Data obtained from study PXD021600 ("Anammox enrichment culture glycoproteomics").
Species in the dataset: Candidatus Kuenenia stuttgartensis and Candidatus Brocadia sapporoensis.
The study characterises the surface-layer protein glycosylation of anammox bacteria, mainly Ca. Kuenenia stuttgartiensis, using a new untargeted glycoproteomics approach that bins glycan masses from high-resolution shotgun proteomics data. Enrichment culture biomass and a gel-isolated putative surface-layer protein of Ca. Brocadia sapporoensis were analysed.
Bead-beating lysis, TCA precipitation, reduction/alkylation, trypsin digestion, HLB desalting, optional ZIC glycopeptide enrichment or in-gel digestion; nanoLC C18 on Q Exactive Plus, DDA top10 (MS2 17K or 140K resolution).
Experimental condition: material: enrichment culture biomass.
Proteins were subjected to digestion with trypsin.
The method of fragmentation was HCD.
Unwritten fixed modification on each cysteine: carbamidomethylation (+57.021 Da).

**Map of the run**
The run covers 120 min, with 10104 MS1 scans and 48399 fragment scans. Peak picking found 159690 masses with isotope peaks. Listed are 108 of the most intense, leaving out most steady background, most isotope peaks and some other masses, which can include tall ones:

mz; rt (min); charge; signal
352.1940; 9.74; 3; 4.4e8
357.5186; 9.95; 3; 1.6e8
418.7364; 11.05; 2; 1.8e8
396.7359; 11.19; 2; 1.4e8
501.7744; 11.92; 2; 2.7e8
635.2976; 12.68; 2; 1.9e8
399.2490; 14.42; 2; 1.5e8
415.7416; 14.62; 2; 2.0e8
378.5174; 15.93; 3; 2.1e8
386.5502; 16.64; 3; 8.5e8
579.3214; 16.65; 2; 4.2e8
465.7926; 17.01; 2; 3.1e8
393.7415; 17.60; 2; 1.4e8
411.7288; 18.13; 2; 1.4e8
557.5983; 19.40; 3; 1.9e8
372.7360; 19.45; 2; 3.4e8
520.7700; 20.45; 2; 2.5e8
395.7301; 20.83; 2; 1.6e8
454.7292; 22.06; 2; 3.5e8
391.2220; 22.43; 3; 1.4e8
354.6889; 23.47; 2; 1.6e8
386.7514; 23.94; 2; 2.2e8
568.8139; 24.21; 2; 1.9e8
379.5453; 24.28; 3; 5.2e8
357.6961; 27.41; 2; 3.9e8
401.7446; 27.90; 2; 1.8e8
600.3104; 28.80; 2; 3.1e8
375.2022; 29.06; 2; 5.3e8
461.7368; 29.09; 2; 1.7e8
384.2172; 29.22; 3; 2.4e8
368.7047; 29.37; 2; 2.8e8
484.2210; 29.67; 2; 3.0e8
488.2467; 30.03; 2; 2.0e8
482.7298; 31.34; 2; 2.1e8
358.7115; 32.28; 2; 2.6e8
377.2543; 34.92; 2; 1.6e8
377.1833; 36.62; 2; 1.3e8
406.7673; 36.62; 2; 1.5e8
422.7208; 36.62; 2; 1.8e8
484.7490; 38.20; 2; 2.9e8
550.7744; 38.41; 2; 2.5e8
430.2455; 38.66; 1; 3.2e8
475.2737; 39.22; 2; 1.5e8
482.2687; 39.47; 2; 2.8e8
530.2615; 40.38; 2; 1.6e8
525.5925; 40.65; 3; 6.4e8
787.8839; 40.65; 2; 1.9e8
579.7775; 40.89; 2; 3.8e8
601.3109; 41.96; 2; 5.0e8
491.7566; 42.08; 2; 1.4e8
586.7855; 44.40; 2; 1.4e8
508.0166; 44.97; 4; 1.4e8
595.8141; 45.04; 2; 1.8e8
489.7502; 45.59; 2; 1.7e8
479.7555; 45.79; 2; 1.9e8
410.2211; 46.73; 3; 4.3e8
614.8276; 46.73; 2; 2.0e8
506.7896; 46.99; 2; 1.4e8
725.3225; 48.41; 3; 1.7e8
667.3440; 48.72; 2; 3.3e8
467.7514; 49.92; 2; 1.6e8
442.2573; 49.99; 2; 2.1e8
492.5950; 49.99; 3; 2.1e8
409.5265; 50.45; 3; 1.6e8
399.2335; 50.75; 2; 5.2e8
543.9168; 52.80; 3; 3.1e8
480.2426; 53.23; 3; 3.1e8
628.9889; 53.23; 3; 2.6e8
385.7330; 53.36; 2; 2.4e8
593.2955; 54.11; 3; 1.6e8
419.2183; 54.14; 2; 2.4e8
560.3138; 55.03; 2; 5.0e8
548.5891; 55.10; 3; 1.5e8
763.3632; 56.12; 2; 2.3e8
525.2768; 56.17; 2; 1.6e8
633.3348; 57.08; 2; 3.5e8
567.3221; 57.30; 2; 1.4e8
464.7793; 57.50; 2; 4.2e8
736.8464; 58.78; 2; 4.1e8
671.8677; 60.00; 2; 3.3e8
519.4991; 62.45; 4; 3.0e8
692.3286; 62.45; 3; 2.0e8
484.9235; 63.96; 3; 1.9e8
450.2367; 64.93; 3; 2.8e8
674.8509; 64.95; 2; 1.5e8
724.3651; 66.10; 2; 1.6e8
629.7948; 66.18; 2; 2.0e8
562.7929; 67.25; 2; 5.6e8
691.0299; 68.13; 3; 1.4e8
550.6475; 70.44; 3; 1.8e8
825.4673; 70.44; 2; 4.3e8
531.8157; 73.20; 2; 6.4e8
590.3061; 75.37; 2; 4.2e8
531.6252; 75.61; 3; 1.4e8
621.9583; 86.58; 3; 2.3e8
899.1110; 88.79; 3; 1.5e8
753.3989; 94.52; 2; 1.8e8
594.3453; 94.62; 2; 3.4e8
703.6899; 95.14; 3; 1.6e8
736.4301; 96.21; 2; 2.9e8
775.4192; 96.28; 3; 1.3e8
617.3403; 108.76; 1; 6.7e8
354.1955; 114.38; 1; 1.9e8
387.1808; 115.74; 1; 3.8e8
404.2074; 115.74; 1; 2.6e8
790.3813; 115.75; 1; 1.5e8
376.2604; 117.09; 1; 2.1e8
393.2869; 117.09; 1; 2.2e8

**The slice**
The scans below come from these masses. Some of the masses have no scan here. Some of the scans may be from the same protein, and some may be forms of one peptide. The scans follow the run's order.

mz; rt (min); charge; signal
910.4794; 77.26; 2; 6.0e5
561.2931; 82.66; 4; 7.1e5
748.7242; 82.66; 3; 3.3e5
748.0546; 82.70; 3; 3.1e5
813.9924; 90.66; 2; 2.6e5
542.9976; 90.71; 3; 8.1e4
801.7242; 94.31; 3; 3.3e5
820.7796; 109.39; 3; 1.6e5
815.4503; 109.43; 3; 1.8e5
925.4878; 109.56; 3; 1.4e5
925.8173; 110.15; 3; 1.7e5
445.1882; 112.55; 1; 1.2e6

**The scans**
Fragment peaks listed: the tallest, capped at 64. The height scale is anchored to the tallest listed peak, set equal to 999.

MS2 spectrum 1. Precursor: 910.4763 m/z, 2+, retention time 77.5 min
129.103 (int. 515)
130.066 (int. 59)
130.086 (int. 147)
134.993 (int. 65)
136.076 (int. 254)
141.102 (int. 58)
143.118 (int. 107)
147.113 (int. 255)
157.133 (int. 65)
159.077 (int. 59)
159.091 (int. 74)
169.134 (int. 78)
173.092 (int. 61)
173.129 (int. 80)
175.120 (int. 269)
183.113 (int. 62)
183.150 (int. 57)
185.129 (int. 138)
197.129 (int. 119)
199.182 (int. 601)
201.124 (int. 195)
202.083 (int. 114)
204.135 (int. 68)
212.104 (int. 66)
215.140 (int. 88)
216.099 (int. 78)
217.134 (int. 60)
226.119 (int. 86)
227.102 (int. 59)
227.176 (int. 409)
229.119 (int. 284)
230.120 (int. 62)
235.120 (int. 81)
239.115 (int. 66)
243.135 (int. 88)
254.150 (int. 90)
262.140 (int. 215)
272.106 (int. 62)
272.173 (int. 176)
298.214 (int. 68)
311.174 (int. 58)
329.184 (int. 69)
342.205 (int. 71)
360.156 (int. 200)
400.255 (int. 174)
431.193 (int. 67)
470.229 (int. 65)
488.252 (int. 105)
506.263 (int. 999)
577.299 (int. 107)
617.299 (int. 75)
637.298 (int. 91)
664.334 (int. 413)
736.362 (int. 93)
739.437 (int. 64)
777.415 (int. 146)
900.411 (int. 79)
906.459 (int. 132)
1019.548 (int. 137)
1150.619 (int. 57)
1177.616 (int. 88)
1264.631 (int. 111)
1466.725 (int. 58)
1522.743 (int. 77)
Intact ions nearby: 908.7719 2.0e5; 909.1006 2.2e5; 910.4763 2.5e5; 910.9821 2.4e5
Matched peaks: 147.113 (y1 +K); 262.140 (y2 +D); 506.263 (y4 +PF); 577.299 (y5 +A); 664.334 (y6 +S); 777.415 (y7 +I); 906.459 (y8 +E); 1019.548 (y9 +L); 1177.616 (y11 +GT); 1264.631 (y12 +S); 1522.743 (y15 +GSN); 227.176 (b2 +IL); 298.214 (b3 +A); 129.103 (y1-H2O); 130.086 (y1-NH3); 488.252 (y4-H2O); 199.182 (a2); 157.133 (internal-LA-CO); 159.077 (internal-GT); 173.129 (internal-IS-CO); 183.113 (internal-IS-H2O); 185.129 (internal-LA); 197.129 (internal-TL-H2O); 201.124 (internal-IS); 202.083 (internal-SN); 215.140 (internal-TL); 216.099 (internal-AGS); 243.135 (internal-LE); 329.184 (internal-LAGS); 360.156 (internal-PFD); 431.193 (internal-APFD)
Proposed peptide: ILAGSNSGTLEISAPFDK
Confidence: 0.99
Alternatives: none close
From: 3-oxoacyl-(Acyl-carrier-protein) synthase, KASII (KsCSTR_20960, A0A6G7GPN6, Kuenenia stuttgartiensis)

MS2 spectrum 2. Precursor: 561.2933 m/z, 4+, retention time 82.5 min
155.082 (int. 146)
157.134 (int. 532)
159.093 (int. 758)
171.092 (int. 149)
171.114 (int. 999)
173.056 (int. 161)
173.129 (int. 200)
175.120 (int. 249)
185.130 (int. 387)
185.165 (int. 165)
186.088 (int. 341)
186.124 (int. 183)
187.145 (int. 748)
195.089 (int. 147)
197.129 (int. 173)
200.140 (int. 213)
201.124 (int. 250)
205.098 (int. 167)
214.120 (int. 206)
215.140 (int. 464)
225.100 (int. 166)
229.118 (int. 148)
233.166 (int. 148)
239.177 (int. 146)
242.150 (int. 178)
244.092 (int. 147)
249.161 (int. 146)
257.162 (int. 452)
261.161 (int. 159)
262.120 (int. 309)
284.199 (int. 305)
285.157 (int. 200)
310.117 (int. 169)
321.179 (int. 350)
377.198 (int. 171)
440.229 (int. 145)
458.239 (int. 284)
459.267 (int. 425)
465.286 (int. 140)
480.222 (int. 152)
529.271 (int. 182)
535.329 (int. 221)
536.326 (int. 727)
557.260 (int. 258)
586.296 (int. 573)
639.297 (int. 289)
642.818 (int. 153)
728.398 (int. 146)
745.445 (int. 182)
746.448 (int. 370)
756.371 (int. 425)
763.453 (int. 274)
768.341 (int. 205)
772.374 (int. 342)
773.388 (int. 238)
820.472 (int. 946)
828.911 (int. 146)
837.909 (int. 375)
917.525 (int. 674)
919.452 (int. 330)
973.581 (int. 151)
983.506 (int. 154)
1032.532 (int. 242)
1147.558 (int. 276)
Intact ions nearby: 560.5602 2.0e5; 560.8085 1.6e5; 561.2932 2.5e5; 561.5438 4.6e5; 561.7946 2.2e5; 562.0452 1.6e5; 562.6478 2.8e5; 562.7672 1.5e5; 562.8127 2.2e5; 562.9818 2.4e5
Matched peaks: 321.179 (y3 +SSK); 458.239 (y4 +H); 529.271 (y5 +A); 586.296 (y6 +G); 772.374 (y7 +W); 919.452 (y8 +F); 1032.532 (y9 +I); 1147.558 (y10 +D); 642.818 (y11²⁺ +H); 756.371 (y14²⁺ +GLG); 837.909 (y15²⁺ +Y); 171.114 (b2 +AV); 284.199 (b3 +I); 440.229 (y4-H2O); 828.911 (y15-H2O²⁺); 186.088 (internal-AGG); 214.120 (internal-GGV); 242.150 (internal-IAG); 285.157 (internal-AGGV); 310.117 (internal-GHD); 159.093 (imm. W)
Proposed peptide: AVIAGGVYGLGHDIFWGAHSSK
Confidence: 0.99
Alternatives: none close
From: 3-oxoacyl-(Acyl-carrier-protein) synthase, KASII (KsCSTR_20960, A0A6G7GPN6, Kuenenia stuttgartiensis)

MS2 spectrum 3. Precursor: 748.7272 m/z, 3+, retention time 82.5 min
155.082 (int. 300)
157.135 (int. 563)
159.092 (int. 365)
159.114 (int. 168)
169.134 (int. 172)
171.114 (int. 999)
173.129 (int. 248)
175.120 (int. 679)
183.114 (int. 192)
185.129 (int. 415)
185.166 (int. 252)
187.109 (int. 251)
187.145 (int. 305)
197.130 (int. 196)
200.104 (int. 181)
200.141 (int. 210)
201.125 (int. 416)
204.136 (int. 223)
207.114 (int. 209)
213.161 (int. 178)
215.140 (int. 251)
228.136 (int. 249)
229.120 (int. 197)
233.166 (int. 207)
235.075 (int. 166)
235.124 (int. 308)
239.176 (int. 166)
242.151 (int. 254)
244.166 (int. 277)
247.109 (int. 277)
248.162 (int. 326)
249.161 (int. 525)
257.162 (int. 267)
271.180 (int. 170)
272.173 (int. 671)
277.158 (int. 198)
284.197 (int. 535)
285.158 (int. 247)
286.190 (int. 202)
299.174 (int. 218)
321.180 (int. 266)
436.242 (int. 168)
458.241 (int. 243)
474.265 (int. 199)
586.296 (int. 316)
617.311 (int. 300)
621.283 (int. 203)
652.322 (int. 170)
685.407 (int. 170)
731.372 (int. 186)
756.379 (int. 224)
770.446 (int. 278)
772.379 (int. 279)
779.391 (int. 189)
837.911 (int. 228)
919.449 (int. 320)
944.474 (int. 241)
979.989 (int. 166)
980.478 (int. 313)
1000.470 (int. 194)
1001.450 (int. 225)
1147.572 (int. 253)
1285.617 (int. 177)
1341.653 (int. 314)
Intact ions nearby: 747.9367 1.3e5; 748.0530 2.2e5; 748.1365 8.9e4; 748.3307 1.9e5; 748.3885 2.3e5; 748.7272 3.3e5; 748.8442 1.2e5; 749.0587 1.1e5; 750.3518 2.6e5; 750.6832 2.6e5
Matched peaks: 321.180 (y3 +SSK); 458.241 (y4 +H); 586.296 (y6 +GA); 772.379 (y7 +W); 919.449 (y8 +F); 1147.572 (y10 +DI); 1341.653 (y12 +GH); 756.379 (y14²⁺ +GL); 837.911 (y15²⁺ +Y); 944.474 (y18²⁺ +GGV); 979.989 (y19²⁺ +A); 171.114 (b2 +AV); 284.197 (b3 +I); 228.136 (internal-GLG); 242.151 (internal-IAG); 285.158 (internal-AGGV); 299.174 (internal-IAGG); 159.092 (imm. W)
Proposed peptide: AVIAGGVYGLGHDIFWGAHSSK picked at isotope +2
Confidence: 0.99
Alternatives: none close
From: 3-oxoacyl-(Acyl-carrier-protein) synthase, KASII (KsCSTR_20960, A0A6G7GPN6, Kuenenia stuttgartiensis)

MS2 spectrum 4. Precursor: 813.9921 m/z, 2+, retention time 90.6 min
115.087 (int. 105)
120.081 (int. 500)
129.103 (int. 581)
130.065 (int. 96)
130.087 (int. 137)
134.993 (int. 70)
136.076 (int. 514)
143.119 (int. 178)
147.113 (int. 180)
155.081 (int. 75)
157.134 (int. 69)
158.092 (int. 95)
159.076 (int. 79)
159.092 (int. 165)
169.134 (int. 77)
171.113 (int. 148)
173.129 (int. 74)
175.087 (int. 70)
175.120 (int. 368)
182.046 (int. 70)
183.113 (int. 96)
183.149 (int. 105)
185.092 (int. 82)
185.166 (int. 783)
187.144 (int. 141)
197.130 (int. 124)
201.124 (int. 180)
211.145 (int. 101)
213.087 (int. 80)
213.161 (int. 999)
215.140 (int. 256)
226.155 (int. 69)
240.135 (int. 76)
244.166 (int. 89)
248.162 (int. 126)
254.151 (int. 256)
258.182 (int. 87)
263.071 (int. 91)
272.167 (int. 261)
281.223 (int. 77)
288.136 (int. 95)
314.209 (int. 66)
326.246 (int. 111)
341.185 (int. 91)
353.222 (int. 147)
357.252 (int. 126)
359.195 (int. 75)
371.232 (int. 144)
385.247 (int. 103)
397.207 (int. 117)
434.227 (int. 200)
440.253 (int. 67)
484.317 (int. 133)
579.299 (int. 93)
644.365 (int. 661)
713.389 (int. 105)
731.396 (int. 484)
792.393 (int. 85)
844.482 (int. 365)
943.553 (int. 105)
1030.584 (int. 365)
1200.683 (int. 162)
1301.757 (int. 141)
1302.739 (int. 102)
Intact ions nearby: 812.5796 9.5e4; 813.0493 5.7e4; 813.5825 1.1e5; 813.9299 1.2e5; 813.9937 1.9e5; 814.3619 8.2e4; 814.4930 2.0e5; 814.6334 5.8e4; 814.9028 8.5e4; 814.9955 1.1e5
Matched peaks: 147.113 (y1 +K); 248.162 (y2 +T); 434.227 (y4 +GE); 644.365 (y6 +PL); 731.396 (y7 +S); 844.482 (y8 +I); 943.553 (y9 +V); 1030.584 (y10 +S); 1200.683 (y12 +GI); 213.161 (b2 +IV); 326.246 (b3 +I); 484.317 (b5 +TG); 129.103 (y1-H2O); 130.087 (y1-NH3); 359.195 (y3-H2O); 713.389 (y7-H2O); 185.166 (a2); 143.119 (internal-GI-CO); 159.076 (internal-TG); 171.113 (internal-GI); 173.129 (internal-IS-CO); 183.113 (internal-IS-H2O); 183.149 (internal-PL-CO); 185.092 (internal-SP); 187.144 (internal-IT-CO); 197.130 (internal-IT-H2O); 201.124 (internal-IS); 211.145 (internal-PL); 215.140 (internal-IT); 314.209 (internal-VIT); 371.232 (internal-VITG); 385.247 (internal-ITGI); 397.207 (internal-PLGE)
Proposed peptide: IVITGISVISPLGETK
Confidence: 0.99
Alternatives: none close
From: 3-oxoacyl-(Acyl-carrier-protein) synthase, KASII (KsCSTR_20960, A0A6G7GPN6, Kuenenia stuttgartiensis)

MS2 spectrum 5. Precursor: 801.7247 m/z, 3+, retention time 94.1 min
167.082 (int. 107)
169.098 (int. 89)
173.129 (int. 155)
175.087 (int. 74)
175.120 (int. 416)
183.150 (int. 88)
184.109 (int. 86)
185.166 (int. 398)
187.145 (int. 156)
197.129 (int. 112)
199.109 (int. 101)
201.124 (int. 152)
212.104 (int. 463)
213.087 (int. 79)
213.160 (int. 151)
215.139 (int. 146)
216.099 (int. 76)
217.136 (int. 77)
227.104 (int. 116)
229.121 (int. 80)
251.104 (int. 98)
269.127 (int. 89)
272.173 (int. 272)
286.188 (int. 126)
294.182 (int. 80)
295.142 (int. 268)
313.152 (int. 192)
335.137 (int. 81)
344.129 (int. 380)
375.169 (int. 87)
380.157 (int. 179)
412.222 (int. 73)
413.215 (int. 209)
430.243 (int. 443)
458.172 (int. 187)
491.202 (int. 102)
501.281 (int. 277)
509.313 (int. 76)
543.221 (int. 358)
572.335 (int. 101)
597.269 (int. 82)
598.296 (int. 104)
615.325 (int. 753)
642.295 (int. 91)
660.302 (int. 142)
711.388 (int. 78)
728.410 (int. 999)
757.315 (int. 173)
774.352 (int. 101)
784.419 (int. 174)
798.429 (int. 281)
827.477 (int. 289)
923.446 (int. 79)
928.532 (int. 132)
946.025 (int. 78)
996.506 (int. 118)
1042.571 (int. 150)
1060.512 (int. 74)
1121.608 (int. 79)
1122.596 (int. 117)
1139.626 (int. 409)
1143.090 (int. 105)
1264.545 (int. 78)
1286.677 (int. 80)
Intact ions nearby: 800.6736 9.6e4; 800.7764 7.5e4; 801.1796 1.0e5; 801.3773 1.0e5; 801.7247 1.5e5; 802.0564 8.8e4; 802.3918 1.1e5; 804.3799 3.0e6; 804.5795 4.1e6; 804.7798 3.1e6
Matched peaks: 175.120 (y1 +R); 430.243 (y4 +PAS); 501.281 (y5 +A); 615.325 (y6 +N); 728.410 (y7 +I); 827.477 (y8 +V); 928.532 (y9 +T); 1042.571 (y10 +N); 1139.626 (y11 +P); 1060.512 (y19²⁺); 660.302 (b6); 774.352 (b7 +N); 1264.545 (b11); 413.215 (y4-NH3); 598.296 (y6-NH3); 711.388 (y7-NH3); 1121.608 (y11-H2O); 1122.596 (y11-NH3); 380.157 (b4-H2O); 543.221 (b5-H2O); 642.295 (b6-H2O); 757.315 (b7-NH3); 169.098 (internal-AP); 173.129 (internal-TV-CO); 184.109 (internal-PN-CO); 185.166 (internal-VI-CO); 201.124 (internal-TV); 212.104 (internal-PN); 213.160 (internal-VI); 216.099 (internal-NT); 269.127 (internal-GPN); 295.142 (internal-PNT-H2O); 313.152 (internal-PNT); 344.129 (internal-PMD); 375.169 (internal-PNY); 412.222 (internal-PNTV); 458.172 (internal-NPMD); 491.202 (internal-PMDF)
Proposed peptide: EGPNYVNPMDFPNTVINAPASR
Confidence: 0.90
Alternatives: EGPNYVNPMDFPNTVLNAPASR (confidence 0.10)
The I/L forms fit the peaks equally well.
From: 3-oxoacyl-(Acyl-carrier-protein) synthase, KASII (KsCSTR_20960, A0A6G7GPN6, Kuenenia stuttgartiensis)

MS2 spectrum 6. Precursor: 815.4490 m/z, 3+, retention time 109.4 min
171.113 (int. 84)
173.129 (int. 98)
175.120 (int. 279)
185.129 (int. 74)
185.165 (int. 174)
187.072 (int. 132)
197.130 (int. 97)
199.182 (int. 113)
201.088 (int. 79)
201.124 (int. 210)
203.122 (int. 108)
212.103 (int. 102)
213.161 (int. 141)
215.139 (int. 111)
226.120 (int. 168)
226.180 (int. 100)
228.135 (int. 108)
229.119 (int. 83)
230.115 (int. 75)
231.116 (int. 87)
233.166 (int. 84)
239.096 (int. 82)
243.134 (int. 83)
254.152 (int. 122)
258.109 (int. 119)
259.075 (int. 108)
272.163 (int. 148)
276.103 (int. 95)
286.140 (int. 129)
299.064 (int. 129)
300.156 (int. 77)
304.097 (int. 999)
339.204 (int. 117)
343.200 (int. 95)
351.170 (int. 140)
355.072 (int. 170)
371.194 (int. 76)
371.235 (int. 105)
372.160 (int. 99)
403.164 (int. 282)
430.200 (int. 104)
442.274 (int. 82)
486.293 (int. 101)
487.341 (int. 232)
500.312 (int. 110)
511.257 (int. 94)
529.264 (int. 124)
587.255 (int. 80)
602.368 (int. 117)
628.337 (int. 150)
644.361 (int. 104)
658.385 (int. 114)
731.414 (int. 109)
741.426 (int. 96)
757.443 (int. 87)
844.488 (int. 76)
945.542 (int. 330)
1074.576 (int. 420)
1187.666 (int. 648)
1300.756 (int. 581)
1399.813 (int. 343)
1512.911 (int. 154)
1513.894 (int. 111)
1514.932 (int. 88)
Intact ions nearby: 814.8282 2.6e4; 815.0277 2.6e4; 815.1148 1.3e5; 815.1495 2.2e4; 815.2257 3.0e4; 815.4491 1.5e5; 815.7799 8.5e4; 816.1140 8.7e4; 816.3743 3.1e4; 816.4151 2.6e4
Matched peaks: 175.120 (y1 +R); 487.341 (y4 +ALK); 602.368 (y5 +D); 731.414 (y6 +E); 844.488 (y7 +L); 945.542 (y8 +T); 1074.576 (y9 +E); 1187.666 (y10 +L); 1300.756 (y11 +I); 1399.813 (y12 +V); 1512.911 (y13 +L); 304.097 (b3 +N[Deamidated]GM); 403.164 (b4 +V); 276.103 (a3); 171.113 (internal-LG); 185.129 (internal-AL); 185.165 (internal-VL-CO); 187.072 (internal-GE); 197.130 (internal-TL-H2O); 201.088 (internal-EA); 203.122 (internal-MV-CO); 212.103 (internal-ASA-H2O); 213.161 (internal-VL); 215.139 (internal-TL); 230.115 (internal-ASA); 231.116 (internal-MV); 243.134 (internal-LE); 254.152 (internal-SAL-H2O); 258.109 (internal-GEA); 272.163 (internal-SAL); 300.156 (internal-LGE); 343.200 (internal-ASAL); 371.194 (internal-LGEA)
Proposed peptide: N[Deamidated]GMVLGEASALVILETLEDALKR picked at isotope +1
Confidence: 0.90
Alternatives: none close
From: 3-oxoacyl-(Acyl-carrier-protein) synthase, KASII (KsCSTR_20960, A0A6G7GPN6, Kuenenia stuttgartiensis)

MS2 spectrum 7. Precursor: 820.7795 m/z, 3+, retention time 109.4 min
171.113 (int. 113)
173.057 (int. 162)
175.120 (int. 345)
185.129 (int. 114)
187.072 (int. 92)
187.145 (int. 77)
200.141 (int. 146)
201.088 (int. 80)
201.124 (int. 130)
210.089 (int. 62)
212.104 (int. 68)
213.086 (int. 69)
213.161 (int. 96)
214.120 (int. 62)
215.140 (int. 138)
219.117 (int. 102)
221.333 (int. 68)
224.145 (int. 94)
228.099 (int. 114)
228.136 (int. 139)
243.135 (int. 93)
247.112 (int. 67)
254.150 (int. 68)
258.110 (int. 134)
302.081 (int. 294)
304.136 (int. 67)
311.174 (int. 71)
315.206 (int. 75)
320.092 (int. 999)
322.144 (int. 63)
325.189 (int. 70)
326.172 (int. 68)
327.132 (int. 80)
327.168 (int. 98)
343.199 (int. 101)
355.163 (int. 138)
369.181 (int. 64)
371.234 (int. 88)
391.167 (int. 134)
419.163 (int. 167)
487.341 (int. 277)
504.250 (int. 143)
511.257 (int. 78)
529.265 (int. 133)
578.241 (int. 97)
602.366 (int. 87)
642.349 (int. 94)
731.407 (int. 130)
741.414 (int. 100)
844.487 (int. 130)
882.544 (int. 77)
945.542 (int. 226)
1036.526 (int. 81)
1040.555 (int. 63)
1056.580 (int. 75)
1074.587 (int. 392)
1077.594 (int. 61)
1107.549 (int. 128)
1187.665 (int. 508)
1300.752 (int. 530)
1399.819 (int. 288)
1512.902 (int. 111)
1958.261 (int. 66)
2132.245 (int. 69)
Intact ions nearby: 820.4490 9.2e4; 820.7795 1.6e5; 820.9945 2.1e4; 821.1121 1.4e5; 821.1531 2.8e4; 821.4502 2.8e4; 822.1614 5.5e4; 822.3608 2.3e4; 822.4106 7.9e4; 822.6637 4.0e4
Matched peaks: 175.120 (y1 +R); 487.341 (y4 +ALK); 602.366 (y5 +D); 731.407 (y6 +E); 844.487 (y7 +L); 945.542 (y8 +T); 1074.587 (y9 +E); 1187.665 (y10 +L); 1300.752 (y11 +I); 1399.819 (y12 +V); 1512.902 (y13 +L); 173.057 (b2 +N[Deamidated]G); 320.092 (b3 +M[Oxidation]); 419.163 (b4 +V); 200.141 (y3-NH3²⁺); 1056.580 (y9-H2O); 302.081 (b3-H2O); 355.163 (b4-CH4SO); 391.167 (a4); 171.113 (internal-LG); 185.129 (internal-AL); 187.072 (internal-GE); 187.145 (internal-TL-CO); 201.088 (internal-EA); 213.161 (internal-VL); 215.140 (internal-TL); 219.117 (internal-M[Oxidation]V-CO); 243.135 (internal-LE); 247.112 (internal-M[Oxidation]V); 258.110 (internal-GEA); 304.136 (internal-GM[Oxidation]V); 343.199 (internal-ASAL); 371.234 (internal-SALV)
Proposed peptide: N[Deamidated]GM[Oxidation]VLGEASALVILETLEDALKR picked at isotope +1
Confidence: 0.90
Alternatives: none close
From: 3-oxoacyl-(Acyl-carrier-protein) synthase, KASII (KsCSTR_20960, A0A6G7GPN6, Kuenenia stuttgartiensis)

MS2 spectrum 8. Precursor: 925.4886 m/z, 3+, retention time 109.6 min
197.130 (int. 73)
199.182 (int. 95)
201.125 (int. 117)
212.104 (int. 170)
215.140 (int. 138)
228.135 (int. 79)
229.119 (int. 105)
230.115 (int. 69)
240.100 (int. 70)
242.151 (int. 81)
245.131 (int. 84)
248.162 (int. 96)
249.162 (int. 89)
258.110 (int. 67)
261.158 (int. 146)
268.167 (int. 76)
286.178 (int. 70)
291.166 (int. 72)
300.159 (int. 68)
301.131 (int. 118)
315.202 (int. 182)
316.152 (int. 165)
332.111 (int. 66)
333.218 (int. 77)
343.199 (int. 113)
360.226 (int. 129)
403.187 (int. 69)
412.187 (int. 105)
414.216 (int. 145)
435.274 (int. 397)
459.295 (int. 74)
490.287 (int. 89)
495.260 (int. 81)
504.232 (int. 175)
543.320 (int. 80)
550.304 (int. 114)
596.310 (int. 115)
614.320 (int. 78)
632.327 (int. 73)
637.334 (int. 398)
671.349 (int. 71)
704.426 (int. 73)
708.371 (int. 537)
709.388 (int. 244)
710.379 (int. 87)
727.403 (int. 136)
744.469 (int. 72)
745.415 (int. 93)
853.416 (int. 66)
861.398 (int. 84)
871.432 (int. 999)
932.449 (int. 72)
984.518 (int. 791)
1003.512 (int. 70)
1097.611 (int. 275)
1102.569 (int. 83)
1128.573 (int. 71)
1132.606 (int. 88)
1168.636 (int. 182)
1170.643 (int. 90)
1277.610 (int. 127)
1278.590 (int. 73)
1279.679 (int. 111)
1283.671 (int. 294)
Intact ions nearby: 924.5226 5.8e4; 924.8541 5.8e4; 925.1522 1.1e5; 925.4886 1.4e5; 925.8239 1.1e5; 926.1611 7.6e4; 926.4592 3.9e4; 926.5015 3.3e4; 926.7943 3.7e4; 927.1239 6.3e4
Matched peaks: 435.274 (y3 +FLR); 550.304 (y4 +D); 637.334 (y5 +S); 708.371 (y6 +A); 871.432 (y7 +Y); 984.518 (y8 +I); 1097.611 (y9 +I); 1168.636 (y10 +A); 1283.671 (y11 +D); 230.115 (b3 +ATG); 343.199 (b4 +L); 632.327 (b7 +STT); 745.415 (b8 +I); 1003.512 (b11 +SNG); 1102.569 (b12 +V); 853.416 (y7-H2O); 212.104 (b3-H2O); 614.320 (b7-H2O); 727.403 (b8-H2O); 315.202 (a4); 197.130 (internal-TI-H2O); 201.125 (internal-LS); 215.140 (internal-TI); 229.119 (internal-ID); 300.159 (internal-IDA); 316.152 (internal-SID); 403.187 (internal-SSID)
Proposed peptide: ATGLSTTISNGVTSSIDAIIYASDFLR picked at isotope +1
Confidence: 0.99
Alternatives: none close
From: 3-oxoacyl-(Acyl-carrier-protein) synthase, KASII (KsCSTR_20960, A0A6G7GPN6, Kuenenia stuttgartiensis)

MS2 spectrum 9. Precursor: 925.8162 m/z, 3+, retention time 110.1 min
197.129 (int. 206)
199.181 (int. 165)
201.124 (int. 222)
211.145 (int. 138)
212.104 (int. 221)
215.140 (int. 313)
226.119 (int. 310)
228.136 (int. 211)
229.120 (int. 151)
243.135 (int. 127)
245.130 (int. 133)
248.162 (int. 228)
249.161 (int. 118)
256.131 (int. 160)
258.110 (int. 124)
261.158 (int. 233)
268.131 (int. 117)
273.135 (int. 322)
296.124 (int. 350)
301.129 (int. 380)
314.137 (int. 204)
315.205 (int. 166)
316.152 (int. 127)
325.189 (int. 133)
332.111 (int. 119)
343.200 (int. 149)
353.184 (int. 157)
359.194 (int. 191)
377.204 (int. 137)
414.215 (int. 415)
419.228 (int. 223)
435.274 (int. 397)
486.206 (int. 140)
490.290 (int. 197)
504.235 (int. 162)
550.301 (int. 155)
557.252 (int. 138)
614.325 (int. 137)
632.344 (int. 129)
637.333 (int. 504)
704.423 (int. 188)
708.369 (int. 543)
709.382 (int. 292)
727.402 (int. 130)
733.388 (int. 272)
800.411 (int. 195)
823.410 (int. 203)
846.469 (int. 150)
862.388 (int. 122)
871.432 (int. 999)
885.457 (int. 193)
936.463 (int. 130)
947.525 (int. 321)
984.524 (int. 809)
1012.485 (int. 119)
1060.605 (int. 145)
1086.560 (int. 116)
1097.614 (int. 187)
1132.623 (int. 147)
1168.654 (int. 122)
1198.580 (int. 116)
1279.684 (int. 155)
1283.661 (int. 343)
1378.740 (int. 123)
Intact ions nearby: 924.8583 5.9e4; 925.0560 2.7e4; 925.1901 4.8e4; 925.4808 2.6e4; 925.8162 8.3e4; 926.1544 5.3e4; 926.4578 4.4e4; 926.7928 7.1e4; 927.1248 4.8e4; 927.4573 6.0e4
Matched peaks: 435.274 (y3 +FLR); 550.301 (y4 +D); 637.333 (y5 +S); 708.369 (y6 +A); 871.432 (y7 +Y); 984.524 (y8 +I); 1097.614 (y9 +I); 1168.654 (y10 +A); 1283.661 (y11 +D); 343.200 (b4); 1378.740 (y12-H2O); 733.388 (y13-H2O²⁺); 212.104 (b3-H2O); 325.189 (b4-H2O); 614.325 (b7-H2O); 727.402 (b8-H2O); 315.205 (a4); 316.152 (internal-ISN[Deamidated]); 359.194 (internal-TGLS)
Proposed peptide: ATGLSTTISN[Deamidated]GVTSSIDAIIYASDFLR picked at isotope +1
Confidence: 0.75
Alternatives: ATGLSTTISNGVTSSIDAIIYASDFLR picked at isotope +2 (confidence 0.15)
A deamidated peptide is hard to tell from a heavier isotope of the unmodified one.
From: 3-oxoacyl-(Acyl-carrier-protein) synthase, KASII (KsCSTR_20960, A0A6G7GPN6, Kuenenia stuttgartiensis)

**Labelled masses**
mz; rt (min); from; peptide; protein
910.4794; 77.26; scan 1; ILAGSNSGTLEISAPFDK; 3-oxoacyl-(Acyl-carrier-protein) synthase, KASII (A0A6G7GPN6)
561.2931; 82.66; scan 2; AVIAGGVYGLGHDIFWGAHSSK; 3-oxoacyl-(Acyl-carrier-protein) synthase, KASII (A0A6G7GPN6)
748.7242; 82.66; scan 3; AVIAGGVYGLGHDIFWGAHSSK picked at isotope +2; 3-oxoacyl-(Acyl-carrier-protein) synthase, KASII (A0A6G7GPN6)
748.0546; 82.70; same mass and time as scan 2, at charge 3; AVIAGGVYGLGHDIFWGAHSSK; 3-oxoacyl-(Acyl-carrier-protein) synthase, KASII (A0A6G7GPN6)
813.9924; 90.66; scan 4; IVITGISVISPLGETK; 3-oxoacyl-(Acyl-carrier-protein) synthase, KASII (A0A6G7GPN6)
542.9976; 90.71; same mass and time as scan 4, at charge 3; IVITGISVISPLGETK; 3-oxoacyl-(Acyl-carrier-protein) synthase, KASII (A0A6G7GPN6)
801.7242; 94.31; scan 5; EGPNYVNPMDFPNTVINAPASR; 3-oxoacyl-(Acyl-carrier-protein) synthase, KASII (A0A6G7GPN6)
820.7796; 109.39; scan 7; N[Deamidated]GM[Oxidation]VLGEASALVILETLEDALKR picked at isotope +1; 3-oxoacyl-(Acyl-carrier-protein) synthase, KASII (A0A6G7GPN6)
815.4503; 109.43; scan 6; N[Deamidated]GMVLGEASALVILETLEDALKR picked at isotope +1; 3-oxoacyl-(Acyl-carrier-protein) synthase, KASII (A0A6G7GPN6)
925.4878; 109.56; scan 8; ATGLSTTISNGVTSSIDAIIYASDFLR picked at isotope +1; 3-oxoacyl-(Acyl-carrier-protein) synthase, KASII (A0A6G7GPN6)
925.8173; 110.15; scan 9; ATGLSTTISN[Deamidated]GVTSSIDAIIYASDFLR picked at isotope +1 (uncertain); 3-oxoacyl-(Acyl-carrier-protein) synthase, KASII (A0A6G7GPN6)
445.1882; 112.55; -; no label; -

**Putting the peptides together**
- Scans 1, 2, 3, 4, 5, 6, 7, 8 and 9: 6 peptides of 3-oxoacyl-(Acyl-carrier-protein) synthase, KASII (KsCSTR_20960, A0A6G7GPN6, Kuenenia stuttgartiensis). These scans cover residues 6-21, 125-146, 153-179, 185-224 and 227-249 of its 412 residues.